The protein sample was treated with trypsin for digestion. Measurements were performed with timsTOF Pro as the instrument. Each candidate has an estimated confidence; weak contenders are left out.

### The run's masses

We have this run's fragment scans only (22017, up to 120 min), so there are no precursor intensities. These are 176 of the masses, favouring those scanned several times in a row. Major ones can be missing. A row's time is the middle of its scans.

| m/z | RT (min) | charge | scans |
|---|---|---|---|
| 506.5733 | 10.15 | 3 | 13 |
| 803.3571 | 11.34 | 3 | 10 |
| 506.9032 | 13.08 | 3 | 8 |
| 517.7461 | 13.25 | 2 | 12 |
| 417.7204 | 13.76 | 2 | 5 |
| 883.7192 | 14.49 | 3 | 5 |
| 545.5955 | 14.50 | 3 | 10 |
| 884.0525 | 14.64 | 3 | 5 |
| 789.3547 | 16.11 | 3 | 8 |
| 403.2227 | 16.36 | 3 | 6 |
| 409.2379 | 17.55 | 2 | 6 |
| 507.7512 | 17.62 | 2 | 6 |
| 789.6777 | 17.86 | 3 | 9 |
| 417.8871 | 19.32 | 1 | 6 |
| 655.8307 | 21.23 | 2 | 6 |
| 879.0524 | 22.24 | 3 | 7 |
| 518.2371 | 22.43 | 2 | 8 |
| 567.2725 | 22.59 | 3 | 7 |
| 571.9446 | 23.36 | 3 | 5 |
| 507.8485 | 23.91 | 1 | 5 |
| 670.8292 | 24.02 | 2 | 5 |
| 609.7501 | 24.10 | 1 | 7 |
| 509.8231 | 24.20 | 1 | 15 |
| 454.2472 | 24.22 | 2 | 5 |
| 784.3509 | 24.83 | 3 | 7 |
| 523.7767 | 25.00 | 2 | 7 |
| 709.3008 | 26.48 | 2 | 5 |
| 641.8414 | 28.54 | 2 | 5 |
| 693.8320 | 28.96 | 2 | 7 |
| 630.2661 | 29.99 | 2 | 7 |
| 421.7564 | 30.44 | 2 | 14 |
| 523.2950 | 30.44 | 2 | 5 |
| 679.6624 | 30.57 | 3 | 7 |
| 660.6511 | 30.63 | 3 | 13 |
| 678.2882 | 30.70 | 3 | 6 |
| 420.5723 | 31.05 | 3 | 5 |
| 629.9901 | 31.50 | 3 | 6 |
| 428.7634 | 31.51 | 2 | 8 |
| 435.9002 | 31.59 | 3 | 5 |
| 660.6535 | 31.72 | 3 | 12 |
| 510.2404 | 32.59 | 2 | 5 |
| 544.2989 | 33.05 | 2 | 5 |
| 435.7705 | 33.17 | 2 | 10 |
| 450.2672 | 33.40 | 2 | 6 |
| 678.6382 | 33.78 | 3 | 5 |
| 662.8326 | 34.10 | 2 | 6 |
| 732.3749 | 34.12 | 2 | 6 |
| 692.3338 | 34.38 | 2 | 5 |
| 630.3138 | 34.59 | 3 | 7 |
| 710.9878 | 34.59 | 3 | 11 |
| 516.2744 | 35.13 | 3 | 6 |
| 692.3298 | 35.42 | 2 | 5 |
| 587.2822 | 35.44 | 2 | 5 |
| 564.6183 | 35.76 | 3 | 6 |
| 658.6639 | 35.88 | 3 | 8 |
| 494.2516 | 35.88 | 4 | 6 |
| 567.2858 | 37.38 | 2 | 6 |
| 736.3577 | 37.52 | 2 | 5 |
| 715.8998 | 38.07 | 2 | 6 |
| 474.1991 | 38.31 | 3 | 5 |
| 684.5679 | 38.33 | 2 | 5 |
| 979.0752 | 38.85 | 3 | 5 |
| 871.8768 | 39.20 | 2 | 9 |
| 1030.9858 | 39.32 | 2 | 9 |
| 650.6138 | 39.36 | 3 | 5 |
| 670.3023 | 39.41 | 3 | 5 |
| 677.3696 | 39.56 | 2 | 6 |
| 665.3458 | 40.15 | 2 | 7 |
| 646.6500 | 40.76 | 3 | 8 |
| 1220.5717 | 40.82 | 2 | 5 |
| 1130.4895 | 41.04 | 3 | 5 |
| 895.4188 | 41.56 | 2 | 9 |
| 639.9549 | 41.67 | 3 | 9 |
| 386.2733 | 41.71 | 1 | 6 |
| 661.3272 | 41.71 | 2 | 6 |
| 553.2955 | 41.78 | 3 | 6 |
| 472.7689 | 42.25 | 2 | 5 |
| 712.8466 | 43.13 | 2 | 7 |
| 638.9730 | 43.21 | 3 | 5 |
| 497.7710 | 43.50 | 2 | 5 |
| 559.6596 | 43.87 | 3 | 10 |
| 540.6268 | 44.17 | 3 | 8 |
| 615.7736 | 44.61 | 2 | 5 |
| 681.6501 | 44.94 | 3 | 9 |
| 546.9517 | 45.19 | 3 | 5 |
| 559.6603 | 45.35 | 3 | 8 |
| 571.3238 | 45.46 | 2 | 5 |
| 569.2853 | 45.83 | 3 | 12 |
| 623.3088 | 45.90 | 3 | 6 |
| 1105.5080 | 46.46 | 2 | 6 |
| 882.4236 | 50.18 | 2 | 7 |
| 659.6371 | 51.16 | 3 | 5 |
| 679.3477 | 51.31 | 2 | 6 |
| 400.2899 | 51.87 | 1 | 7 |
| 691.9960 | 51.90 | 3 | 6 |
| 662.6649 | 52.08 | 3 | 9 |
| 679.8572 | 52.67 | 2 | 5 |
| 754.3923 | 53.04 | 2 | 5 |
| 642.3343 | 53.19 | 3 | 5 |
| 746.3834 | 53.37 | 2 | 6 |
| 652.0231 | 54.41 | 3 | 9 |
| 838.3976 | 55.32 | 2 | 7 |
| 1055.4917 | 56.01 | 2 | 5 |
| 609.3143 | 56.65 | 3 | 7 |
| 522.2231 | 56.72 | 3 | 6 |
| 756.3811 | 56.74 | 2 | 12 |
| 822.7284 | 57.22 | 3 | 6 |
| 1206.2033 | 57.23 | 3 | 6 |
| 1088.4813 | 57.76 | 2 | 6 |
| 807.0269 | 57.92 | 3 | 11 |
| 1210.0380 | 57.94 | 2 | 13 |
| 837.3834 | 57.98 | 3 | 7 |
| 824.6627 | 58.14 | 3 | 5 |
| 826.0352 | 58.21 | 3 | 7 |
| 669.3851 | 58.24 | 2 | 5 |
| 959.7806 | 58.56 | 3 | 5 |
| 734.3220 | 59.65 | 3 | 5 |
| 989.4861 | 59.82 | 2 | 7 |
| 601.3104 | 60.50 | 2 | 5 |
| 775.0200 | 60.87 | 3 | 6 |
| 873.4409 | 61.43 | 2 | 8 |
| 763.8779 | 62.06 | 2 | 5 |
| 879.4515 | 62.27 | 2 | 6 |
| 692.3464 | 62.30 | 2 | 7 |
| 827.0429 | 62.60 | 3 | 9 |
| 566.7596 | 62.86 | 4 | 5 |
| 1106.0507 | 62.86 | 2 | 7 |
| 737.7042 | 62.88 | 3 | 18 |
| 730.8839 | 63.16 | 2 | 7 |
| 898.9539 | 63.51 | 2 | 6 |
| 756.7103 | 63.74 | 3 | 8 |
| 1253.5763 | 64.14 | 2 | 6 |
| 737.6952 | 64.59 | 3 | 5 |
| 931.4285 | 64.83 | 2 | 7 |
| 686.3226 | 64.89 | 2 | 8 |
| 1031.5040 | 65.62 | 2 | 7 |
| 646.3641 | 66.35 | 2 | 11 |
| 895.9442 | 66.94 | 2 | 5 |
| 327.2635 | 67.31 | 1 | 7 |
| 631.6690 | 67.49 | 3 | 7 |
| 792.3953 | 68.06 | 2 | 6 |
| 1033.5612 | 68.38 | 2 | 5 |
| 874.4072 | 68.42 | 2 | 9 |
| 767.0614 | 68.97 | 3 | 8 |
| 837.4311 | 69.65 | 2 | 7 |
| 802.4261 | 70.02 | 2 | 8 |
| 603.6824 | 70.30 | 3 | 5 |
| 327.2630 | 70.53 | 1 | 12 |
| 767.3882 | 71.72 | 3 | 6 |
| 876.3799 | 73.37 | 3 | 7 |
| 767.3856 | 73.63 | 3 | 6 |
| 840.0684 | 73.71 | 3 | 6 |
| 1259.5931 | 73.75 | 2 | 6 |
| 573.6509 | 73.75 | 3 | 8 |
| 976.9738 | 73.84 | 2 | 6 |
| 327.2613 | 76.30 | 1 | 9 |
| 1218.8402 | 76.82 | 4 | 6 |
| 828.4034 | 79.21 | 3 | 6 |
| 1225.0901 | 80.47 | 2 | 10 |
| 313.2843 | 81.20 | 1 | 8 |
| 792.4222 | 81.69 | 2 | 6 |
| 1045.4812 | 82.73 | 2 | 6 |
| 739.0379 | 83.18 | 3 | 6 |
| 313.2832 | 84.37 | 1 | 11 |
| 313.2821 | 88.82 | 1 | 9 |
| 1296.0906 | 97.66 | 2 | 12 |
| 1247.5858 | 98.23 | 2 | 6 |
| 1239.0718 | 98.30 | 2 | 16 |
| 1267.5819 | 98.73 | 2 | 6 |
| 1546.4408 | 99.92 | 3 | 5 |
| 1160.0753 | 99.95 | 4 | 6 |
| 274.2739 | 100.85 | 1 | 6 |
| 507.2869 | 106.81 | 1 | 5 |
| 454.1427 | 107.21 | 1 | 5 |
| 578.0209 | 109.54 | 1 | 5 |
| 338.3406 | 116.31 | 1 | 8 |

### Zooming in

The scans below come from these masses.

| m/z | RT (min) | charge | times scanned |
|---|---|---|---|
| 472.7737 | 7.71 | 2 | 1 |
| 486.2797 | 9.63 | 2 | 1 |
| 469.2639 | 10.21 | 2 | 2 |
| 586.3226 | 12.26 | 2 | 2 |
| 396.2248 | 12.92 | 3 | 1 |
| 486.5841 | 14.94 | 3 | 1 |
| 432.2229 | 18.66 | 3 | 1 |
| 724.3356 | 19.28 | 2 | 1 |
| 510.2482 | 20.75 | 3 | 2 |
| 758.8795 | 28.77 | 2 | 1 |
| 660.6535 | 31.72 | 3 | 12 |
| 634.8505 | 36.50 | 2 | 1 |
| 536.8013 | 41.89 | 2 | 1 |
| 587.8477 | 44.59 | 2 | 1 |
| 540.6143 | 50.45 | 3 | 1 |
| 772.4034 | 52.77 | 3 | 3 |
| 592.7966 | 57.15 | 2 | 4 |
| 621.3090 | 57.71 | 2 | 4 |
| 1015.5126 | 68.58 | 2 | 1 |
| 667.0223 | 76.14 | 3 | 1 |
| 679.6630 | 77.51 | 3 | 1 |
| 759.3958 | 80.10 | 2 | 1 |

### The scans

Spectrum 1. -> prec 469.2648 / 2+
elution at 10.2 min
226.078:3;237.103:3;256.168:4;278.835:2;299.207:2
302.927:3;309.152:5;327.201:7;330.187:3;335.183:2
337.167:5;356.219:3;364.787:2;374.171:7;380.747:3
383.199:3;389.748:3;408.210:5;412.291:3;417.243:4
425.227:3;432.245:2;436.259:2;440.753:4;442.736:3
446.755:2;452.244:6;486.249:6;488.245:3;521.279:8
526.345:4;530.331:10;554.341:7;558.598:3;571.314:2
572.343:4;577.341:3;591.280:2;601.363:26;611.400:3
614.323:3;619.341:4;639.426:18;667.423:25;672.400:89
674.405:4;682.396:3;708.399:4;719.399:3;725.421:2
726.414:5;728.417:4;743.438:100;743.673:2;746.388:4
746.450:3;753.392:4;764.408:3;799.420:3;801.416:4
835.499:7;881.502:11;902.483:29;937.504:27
Fragment annotation:
743.438	y7
672.400	y6
601.363	y5
530.331	y4
521.279	b6
327.201	int(AAAL)
726.414	y7-NH3
440.753	y8++
417.243	y3
356.219	int(LIE)
432.245	y8-NH3++
725.421	y7-H2O
Match: GHAAALIER [99%]

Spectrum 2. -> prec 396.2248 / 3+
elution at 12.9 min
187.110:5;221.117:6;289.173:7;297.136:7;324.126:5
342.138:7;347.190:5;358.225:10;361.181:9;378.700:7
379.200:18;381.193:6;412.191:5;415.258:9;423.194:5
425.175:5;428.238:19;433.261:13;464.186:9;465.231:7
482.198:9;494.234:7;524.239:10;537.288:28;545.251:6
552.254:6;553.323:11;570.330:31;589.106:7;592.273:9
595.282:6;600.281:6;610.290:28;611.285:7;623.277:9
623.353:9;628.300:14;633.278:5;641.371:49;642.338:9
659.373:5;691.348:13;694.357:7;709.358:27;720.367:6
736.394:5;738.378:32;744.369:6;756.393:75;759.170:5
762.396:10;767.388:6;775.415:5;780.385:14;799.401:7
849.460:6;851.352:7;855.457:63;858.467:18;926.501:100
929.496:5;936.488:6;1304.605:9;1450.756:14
Fragment annotation:
926.501	y9
756.393	y7
855.457	y8
641.371	y6
738.378	y7-H2O
570.330	y5
537.288	y10++
428.238	y8++
415.258	y4-H2O
623.353	y6-H2O
378.700	y7++
324.126	int(DAH)
425.175	int(DAHT)
423.194	int(VDAH)
Match: IFAVDAHTGKK [99%]

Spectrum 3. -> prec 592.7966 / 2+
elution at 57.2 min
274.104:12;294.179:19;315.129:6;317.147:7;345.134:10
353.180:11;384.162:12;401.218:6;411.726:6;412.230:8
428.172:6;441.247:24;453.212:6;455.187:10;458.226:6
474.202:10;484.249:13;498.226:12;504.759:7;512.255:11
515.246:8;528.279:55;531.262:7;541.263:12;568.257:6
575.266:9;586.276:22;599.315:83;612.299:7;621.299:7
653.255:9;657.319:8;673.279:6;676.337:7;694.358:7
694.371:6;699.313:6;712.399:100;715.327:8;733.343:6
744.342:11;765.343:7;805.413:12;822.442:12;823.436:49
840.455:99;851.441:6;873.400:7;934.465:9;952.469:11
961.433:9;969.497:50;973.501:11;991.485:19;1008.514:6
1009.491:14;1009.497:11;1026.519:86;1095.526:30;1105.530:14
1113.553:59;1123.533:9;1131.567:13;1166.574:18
Fragment annotation:
712.399	y6
840.455	y7
1026.519	y9
599.315	y5
1113.553	y10
528.279	y4
969.497	y8
823.436	y7-NH3
441.247	y3
586.276	b6
294.179	y2
822.442	y7-H2O
274.104	int(SGE)
744.342	b8
952.469	y8-NH3
1009.497	y9-NH3
455.187	b5-H2O
657.319	b7
873.400	b9-H2O
504.759	y9-H2O++
453.212	int(ASFF)
1008.514	y9-H2O
411.726	y7-H2O++
315.129	int(GEQ)
Match: ASGEQLASFFK [99%]

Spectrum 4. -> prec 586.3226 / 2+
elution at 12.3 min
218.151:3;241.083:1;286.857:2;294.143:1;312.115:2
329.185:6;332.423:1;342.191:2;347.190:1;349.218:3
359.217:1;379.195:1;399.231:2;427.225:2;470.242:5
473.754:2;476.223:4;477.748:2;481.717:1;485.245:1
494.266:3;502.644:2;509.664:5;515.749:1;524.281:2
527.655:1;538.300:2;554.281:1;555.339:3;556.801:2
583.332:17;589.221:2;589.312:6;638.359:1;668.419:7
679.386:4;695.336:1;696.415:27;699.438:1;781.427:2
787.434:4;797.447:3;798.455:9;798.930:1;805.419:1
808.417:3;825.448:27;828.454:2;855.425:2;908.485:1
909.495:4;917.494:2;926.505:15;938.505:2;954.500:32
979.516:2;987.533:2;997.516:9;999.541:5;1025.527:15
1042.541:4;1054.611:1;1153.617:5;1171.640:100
Fragment annotation:
1171.640	prec
954.500	b8
825.448	b7
696.415	b6
583.332	b5
1025.527	b9
926.505	y8-H2O
997.516	y9-H2O
668.419	a6
589.312	y5
329.185	y3-H2O
470.242	b4
476.223	y4
679.386	b6-NH3
808.417	b7-NH3
218.151	y2
477.748	b8++
342.191	b3
427.225	int(ANQL)
347.190	y3
Match: RANQLIEEAK [99%]

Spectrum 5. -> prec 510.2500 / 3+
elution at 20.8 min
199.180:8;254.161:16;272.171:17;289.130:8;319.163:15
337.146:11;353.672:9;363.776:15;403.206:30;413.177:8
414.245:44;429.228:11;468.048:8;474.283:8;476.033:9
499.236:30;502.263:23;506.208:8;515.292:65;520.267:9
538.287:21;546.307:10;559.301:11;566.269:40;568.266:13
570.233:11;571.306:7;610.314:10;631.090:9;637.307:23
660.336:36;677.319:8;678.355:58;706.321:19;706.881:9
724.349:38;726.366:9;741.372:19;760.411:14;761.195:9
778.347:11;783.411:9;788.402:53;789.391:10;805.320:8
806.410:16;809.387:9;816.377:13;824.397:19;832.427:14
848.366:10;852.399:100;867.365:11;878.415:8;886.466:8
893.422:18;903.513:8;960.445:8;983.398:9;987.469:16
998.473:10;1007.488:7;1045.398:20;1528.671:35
Fragment annotation: -
Match: unassigned

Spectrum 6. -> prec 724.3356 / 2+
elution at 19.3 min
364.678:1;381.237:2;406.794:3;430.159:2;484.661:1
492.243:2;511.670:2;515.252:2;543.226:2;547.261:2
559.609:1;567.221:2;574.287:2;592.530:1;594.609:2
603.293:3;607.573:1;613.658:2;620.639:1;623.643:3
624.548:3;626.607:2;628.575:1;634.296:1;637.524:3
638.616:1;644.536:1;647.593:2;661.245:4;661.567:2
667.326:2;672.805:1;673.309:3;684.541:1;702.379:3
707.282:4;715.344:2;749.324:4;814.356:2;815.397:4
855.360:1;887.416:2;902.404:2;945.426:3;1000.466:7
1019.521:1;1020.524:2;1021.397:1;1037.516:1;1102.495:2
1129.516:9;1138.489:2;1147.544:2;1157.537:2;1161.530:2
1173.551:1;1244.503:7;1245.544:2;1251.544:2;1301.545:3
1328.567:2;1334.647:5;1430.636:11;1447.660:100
Fragment annotation:
1447.660	prec
1129.516	b10
1000.466	b9
749.324	y7
1301.545	b12
1147.544	y10
715.344	prec-H2O++
430.159	b4
667.326	y12++
547.261	y5
814.356	b7
887.416	y8-H2O
1245.544	y11-NH3
574.287	y10++
634.296	y6
Match: NADEIRDSVEDGK [99%]

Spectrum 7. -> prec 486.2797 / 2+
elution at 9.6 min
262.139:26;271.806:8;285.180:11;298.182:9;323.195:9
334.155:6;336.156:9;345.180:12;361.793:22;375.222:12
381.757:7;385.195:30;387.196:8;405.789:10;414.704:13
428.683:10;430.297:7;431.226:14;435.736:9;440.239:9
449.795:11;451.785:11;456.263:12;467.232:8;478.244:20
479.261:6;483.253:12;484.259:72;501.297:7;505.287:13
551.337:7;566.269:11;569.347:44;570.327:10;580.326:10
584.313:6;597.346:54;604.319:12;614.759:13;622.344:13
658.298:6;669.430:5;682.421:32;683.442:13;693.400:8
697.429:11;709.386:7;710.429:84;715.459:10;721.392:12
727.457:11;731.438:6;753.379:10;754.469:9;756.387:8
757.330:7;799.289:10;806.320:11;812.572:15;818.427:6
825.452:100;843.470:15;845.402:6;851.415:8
Fragment annotation: -
Match: no reliable match

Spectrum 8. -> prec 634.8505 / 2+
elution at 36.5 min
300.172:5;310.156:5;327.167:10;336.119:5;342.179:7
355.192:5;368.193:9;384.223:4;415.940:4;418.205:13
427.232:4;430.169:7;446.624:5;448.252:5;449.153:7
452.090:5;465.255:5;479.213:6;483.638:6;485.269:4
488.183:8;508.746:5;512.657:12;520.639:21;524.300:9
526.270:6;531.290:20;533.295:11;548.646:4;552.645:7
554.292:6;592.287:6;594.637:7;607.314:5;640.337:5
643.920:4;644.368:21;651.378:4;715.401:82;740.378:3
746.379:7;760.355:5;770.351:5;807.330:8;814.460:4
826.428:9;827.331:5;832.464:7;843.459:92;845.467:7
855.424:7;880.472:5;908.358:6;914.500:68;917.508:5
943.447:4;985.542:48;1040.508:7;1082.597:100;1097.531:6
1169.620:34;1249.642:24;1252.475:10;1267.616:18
Fragment annotation:
1082.597	y10
843.459	y7
715.401	y6
914.500	y8
985.542	y9
1169.620	y11
644.368	y5
531.290	y4
418.205	y3
533.295	y10-NH3++
327.167	int(SPAA)
368.193	int(PAAQ)
826.428	y7-NH3
554.292	b6
607.314	b7-H2O
355.192	b4
384.223	int(AQAI)
Match: VSPAAQAIINER [99%]

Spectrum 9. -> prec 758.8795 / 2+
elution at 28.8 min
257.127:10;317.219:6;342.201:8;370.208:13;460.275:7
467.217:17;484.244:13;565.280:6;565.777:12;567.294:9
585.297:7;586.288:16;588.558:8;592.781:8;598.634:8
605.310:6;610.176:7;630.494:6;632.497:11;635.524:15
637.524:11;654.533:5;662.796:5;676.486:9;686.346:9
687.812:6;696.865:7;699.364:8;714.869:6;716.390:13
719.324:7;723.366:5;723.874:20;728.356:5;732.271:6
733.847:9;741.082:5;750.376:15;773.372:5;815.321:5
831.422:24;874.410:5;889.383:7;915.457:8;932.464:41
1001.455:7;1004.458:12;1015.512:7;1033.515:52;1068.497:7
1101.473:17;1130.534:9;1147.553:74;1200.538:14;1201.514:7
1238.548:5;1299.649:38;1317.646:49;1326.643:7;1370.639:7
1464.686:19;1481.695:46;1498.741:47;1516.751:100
Fragment annotation:
1516.751	prec
1147.553	y11
1033.515	y10
1317.646	y13
932.464	y9
1299.649	y13-H2O
831.422	y8
467.217	b5-NH3
1101.473	b11
750.376	prec-NH3++
1200.538	b12
716.390	y7
370.208	b4
484.244	b5
565.777	y11-NH3++
257.127	b3
1130.534	y11-NH3
686.346	b7
567.294	b6-H2O
699.364	y7-NH3
915.457	y9-NH3
1370.639	b14
1015.512	y10-H2O
585.297	b6
317.219	y3
565.280	y11-H2O++
723.366	y14++
Match: AQGLNTTDDNAVAVK [99%]

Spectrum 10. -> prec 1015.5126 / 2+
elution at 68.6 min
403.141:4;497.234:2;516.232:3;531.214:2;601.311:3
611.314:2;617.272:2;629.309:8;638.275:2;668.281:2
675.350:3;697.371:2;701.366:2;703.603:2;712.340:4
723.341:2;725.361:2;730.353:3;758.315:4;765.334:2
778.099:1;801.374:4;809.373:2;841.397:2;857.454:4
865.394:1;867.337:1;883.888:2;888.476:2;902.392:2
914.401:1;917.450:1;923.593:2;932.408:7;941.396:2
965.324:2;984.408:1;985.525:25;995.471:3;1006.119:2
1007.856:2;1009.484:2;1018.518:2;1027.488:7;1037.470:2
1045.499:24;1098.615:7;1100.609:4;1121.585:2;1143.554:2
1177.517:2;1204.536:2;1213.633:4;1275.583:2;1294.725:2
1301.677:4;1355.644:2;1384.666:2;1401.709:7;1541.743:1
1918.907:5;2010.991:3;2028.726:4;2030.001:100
Fragment annotation:
985.525	y10
1045.499	b10
629.309	b6
1098.615	y11
1027.488	b10-H2O
1401.709	y14
932.408	b9
1213.633	y12
712.340	b7-H2O
403.141	int(GSEE)
675.350	y7
601.311	y6-NH3
730.353	b7
516.232	b5
1355.644	b13
701.366	y14++
1384.666	y14-NH3
497.234	int(PNVGE)
611.314	b6-H2O
888.476	y9
914.401	b9-H2O
1541.743	b15
Match: LGSEEITSDIPNVGESALAK [90%]

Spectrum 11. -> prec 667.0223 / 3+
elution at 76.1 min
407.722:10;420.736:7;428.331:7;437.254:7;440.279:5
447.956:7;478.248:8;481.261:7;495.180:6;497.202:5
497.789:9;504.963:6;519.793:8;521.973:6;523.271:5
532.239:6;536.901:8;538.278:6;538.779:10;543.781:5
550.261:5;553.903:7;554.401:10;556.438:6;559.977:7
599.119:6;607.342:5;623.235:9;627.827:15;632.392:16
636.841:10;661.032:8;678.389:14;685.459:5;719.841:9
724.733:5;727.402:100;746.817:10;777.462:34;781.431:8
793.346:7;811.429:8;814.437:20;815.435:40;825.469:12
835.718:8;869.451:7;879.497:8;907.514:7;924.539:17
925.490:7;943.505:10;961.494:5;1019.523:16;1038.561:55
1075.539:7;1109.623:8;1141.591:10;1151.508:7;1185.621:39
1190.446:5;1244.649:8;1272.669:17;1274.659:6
Fragment annotation:
727.402	y7
1038.561	b11
1185.621	b12
777.462	b8
814.437	y8
1272.669	b13
924.539	b9
627.827	b13-H2O++
678.389	b7
943.505	y19++
407.722	y8++
636.841	b13++
519.793	b11++
661.032	prec-H2O+++
481.261	y9++
1075.539	y11
538.278	y11++
961.494	y9
Match: IGAVHSIVFGGFSPEALAAR [90%]

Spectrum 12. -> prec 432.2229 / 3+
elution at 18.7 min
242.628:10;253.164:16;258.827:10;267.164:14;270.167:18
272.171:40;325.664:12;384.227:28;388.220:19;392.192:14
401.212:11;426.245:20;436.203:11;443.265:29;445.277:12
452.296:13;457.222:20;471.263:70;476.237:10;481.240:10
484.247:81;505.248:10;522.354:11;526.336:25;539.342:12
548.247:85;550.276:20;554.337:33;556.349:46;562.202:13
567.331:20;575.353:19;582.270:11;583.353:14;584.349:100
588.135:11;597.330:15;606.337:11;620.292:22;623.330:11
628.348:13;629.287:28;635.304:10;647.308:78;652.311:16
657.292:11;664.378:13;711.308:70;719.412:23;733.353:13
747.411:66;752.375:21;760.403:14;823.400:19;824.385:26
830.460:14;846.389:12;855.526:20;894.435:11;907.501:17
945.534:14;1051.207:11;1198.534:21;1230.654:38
Fragment annotation:
584.349	b5
548.247	y4
484.247	y4-CH4SO
647.308	y5-CH4SO
471.263	b4
711.308	y5
747.411	b6
272.171	y2
824.385	y6
719.412	a6
253.164	b2-NH3
401.212	y3
Match: LRNSLYM[+15.9949]EPR [99%]

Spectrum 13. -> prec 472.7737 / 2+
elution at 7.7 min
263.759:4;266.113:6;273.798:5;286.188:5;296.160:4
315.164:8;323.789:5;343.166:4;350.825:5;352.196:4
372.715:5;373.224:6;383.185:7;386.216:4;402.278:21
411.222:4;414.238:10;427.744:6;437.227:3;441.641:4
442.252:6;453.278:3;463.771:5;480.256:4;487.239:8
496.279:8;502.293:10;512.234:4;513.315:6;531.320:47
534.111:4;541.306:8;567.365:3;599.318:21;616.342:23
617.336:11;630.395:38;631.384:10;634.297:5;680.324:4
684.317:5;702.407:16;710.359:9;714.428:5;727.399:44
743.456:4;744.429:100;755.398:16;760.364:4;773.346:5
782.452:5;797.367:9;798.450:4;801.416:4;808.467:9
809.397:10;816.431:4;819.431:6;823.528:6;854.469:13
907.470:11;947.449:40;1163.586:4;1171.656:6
Fragment annotation:
744.429	y6
531.320	y4
727.399	y6-NH3
630.395	y5
402.278	y3
414.238	b4
315.164	b3
513.315	y4-H2O
463.771	prec-H2O++
286.188	y2-NH3
372.715	y6++
798.450	b7
Match: TVNVEVRK [95%]

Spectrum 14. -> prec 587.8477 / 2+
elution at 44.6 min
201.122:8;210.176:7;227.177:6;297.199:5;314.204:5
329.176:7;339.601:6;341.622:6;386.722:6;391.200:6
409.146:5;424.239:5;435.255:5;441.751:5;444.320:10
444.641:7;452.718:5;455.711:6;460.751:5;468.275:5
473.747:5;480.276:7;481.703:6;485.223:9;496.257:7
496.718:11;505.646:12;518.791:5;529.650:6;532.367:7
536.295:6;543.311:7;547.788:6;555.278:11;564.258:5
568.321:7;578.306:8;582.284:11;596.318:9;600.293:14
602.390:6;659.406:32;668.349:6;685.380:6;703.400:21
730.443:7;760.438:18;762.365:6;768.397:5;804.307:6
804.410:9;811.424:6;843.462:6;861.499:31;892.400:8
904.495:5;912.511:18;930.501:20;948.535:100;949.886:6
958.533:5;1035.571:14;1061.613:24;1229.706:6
Fragment annotation: -
Match: no confident match

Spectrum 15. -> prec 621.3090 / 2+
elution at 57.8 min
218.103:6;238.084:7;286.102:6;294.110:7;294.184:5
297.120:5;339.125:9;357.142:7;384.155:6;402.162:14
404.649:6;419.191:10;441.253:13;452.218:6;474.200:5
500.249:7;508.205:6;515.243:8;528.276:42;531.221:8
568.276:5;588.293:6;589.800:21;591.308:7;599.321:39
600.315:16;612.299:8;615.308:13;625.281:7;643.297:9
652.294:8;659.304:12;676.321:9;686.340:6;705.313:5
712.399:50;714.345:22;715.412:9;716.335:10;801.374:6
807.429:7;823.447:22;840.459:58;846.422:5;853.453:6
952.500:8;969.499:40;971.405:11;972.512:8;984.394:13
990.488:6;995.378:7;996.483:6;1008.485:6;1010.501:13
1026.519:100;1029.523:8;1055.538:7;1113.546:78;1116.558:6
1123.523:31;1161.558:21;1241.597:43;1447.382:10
Relative to scan 3, this peptide measures about 57.02 Da heavier. The peaks in common include scan 3's y3, y4, y5, y6, y7, y8, y9 and y10. Shifted by that mass: that scan's b6 to 643.297, b7 to 714.345, b8 to 801.374.
Fragment annotation:
1026.519	y9
1113.546	y10
840.459	y7
712.399	y6
528.276	y4
969.499	y8
599.321	y5
714.345	b7
823.447	y7-NH3
402.162	b4
441.253	y3
615.308	a6
643.297	b6
612.299	prec-H2O++
384.155	b4-H2O
801.374	b8
686.340	a7
294.184	y2
Match: [+57.0215]-ASGEQLASFFK [85%]

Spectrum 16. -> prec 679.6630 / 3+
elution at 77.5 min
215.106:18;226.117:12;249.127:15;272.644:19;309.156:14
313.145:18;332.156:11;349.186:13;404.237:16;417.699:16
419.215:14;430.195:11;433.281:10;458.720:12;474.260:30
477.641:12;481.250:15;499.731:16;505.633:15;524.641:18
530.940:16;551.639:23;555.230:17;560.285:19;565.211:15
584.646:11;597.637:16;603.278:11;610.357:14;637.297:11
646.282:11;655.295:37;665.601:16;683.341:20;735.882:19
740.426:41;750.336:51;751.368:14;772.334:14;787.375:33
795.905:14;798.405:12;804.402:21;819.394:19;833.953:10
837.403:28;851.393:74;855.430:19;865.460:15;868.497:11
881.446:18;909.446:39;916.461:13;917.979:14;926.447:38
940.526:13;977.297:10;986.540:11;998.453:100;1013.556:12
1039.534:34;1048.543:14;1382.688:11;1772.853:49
Fragment annotation:
998.453	y8
851.393	y7
750.336	y6
909.446	b9-NH3
926.447	b9
655.295	b6
1039.534	b10
474.260	y4
837.403	b8-H2O
804.402	y14++
683.341	y12-NH3++
855.430	b8
499.731	y8++
751.368	b7-NH3
795.905	y14-NH3++
226.117	int(PQ)
603.278	y5-H2O
430.195	b4
637.297	b6-H2O
1382.688	y12
Match: EVNSPQLSALFTEM[+15.9949]ADIR [90%]

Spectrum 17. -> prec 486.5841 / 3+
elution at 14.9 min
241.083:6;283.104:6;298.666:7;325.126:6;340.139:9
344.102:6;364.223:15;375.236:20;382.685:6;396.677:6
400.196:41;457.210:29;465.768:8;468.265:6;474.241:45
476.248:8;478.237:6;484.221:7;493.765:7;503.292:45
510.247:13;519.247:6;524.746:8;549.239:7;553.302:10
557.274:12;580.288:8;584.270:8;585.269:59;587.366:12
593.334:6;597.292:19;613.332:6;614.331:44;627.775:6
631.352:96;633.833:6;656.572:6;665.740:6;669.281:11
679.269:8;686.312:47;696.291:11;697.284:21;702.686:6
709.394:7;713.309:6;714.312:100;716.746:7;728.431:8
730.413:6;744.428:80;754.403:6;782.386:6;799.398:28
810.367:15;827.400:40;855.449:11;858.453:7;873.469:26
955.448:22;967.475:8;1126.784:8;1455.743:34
Fragment annotation:
714.312	b7
631.352	y5
744.428	y6
585.269	b6
503.292	y4
614.331	y5-NH3
400.196	b4
827.400	b8
457.210	b5
799.398	a8
873.469	y7
955.448	b9
697.284	b7-NH3
375.236	y3
810.367	b8-NH3
557.274	a6
584.270	b11-NH3++
478.237	b9++
613.332	y5-H2O
Match: RGADGQELQQTVR [99%]

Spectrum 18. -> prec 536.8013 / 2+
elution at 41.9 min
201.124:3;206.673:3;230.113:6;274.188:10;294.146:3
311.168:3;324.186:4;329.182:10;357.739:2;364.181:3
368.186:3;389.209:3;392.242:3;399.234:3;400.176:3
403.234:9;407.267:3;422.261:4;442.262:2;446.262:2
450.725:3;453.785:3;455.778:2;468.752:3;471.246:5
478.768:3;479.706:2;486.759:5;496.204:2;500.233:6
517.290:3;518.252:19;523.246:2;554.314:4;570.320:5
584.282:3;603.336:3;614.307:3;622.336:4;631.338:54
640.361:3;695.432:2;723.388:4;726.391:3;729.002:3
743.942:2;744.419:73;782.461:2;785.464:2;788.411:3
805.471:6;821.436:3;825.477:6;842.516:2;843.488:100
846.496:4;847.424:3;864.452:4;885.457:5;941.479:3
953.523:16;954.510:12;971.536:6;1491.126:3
Fragment annotation:
843.488	y7
744.419	y6
631.338	y5
518.252	y4
953.523	y8-H2O
954.510	y8-NH3
329.182	b3
274.188	y2
403.234	y3
230.113	b2
971.536	y8
825.477	y7-H2O
471.246	int(LLDE)
614.307	y5-NH3
311.168	b3-H2O
442.262	b4
Match: TQVLLDEVR [99%]

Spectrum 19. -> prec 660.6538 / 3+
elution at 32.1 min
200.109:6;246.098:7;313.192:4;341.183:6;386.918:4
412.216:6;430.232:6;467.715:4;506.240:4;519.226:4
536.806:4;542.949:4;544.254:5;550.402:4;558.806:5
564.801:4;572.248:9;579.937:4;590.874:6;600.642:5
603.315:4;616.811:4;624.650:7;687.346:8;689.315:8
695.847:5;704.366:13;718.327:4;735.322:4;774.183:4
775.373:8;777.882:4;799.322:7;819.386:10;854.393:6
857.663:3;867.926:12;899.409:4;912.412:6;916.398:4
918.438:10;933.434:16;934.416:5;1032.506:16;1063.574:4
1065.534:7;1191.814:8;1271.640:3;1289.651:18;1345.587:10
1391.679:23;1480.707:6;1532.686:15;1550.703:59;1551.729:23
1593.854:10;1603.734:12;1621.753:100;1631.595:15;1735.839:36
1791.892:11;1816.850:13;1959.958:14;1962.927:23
Fragment annotation: -
Match: no confident match

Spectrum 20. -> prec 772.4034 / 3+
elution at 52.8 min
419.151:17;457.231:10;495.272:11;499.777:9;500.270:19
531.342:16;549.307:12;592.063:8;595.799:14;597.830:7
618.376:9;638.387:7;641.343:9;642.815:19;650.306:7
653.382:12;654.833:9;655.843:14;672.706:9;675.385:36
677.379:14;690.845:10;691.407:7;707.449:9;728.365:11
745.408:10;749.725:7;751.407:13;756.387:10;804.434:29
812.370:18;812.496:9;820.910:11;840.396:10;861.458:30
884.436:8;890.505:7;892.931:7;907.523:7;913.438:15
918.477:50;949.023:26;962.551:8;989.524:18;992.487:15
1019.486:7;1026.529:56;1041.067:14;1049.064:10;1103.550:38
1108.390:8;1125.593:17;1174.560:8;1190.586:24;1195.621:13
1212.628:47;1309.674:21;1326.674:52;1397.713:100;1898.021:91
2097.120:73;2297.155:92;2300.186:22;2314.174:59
Fragment annotation:
1397.713	b13
2097.120	y21
1026.529	b9
1326.674	b12
918.477	y10
1212.628	b11
1103.550	y12
675.385	y7
861.458	y9
804.434	y8
949.023	y19++
1190.586	y13
1309.674	b12-NH3
989.524	y11
419.151	b4
1125.593	b10
531.342	y5
913.438	b8
595.799	y13++
1195.621	b11-NH3
495.272	y11++
820.910	b16++
457.231	b8++
840.396	b17-H2O++
690.845	b13-NH3++
756.387	b15++
1049.064	y21++
707.449	int(PIRQIV)
618.376	y6
654.833	b12-H2O++
884.436	b18-NH3++
597.830	b11-H2O++
892.931	b18++
Match: AM[+15.9949]EAPIRQIVSNAGGEGSVVVSK [99%]

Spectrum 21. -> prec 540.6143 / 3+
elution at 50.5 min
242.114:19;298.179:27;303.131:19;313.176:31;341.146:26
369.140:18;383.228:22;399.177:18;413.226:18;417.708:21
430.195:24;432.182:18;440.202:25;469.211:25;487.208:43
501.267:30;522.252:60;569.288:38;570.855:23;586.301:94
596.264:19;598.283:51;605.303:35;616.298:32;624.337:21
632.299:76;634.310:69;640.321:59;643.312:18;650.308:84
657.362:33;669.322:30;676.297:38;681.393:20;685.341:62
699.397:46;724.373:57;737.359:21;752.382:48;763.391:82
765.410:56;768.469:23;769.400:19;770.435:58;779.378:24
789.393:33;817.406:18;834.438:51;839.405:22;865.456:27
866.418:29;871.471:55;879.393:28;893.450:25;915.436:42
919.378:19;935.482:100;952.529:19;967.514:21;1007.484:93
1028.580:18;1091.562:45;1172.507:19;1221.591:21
Fragment annotation:
935.482	y8
650.308	y5
763.391	y6
632.299	y5-H2O
685.341	b8
522.252	y4
770.435	y7-CH4SO
871.471	y8-CH4SO
699.397	y6-CH4SO
1091.562	y10
817.406	y7-NH3
Match: VAGTEAGVTALQM[+15.9949]DIK [90%]

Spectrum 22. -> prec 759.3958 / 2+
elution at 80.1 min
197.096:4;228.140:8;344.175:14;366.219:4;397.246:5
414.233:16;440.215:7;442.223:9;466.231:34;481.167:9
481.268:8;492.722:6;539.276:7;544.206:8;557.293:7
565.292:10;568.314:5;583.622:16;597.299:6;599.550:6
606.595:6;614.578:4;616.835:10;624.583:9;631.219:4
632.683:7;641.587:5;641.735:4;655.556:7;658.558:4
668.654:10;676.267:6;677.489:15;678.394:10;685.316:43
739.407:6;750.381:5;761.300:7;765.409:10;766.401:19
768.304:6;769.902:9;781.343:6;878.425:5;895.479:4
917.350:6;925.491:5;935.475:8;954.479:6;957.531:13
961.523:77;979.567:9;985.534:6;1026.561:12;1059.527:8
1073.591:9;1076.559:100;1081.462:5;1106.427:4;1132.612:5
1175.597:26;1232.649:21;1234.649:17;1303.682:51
Fragment annotation:
1076.559	y10
961.523	y9
1303.682	y13
466.231	y4
1232.649	y12
414.233	a5
616.835	y12++
565.292	y5
765.409	y7
678.394	y6
442.223	b5
1059.527	y10-NH3
935.475	b10-H2O
481.268	y9++
750.381	prec-H2O++
197.096	b2-H2O
Match: DVAGVDPVSLVGFDK [99%]

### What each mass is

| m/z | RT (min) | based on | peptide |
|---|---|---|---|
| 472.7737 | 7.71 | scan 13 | TVNVEVRK |
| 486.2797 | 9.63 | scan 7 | no label |
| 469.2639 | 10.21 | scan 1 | GHAAALIER |
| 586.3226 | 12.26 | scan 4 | RANQLIEEAK |
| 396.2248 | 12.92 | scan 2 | IFAVDAHTGKK |
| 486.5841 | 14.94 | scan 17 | RGADGQELQQTVR |
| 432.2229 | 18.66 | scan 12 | LRNSLYM[+15.9949]EPR |
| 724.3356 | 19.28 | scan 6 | NADEIRDSVEDGK |
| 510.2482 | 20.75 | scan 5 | no label |
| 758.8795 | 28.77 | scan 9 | AQGLNTTDDNAVAVK |
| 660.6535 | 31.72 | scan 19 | no label |
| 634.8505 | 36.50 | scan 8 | VSPAAQAIINER |
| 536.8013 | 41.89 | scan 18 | TQVLLDEVR |
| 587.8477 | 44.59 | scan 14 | no label |
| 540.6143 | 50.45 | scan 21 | VAGTEAGVTALQM[+15.9949]DIK |
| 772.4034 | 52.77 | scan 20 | AM[+15.9949]EAPIRQIVSNAGGEGSVVVSK |
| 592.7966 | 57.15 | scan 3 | ASGEQLASFFK |
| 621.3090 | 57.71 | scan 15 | [+57.0215]-ASGEQLASFFK |
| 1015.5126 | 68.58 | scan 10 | LGSEEITSDIPNVGESALAK |
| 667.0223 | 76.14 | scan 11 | IGAVHSIVFGGFSPEALAAR |
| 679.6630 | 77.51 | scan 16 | EVNSPQLSALFTEM[+15.9949]ADIR |
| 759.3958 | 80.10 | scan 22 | DVAGVDPVSLVGFDK |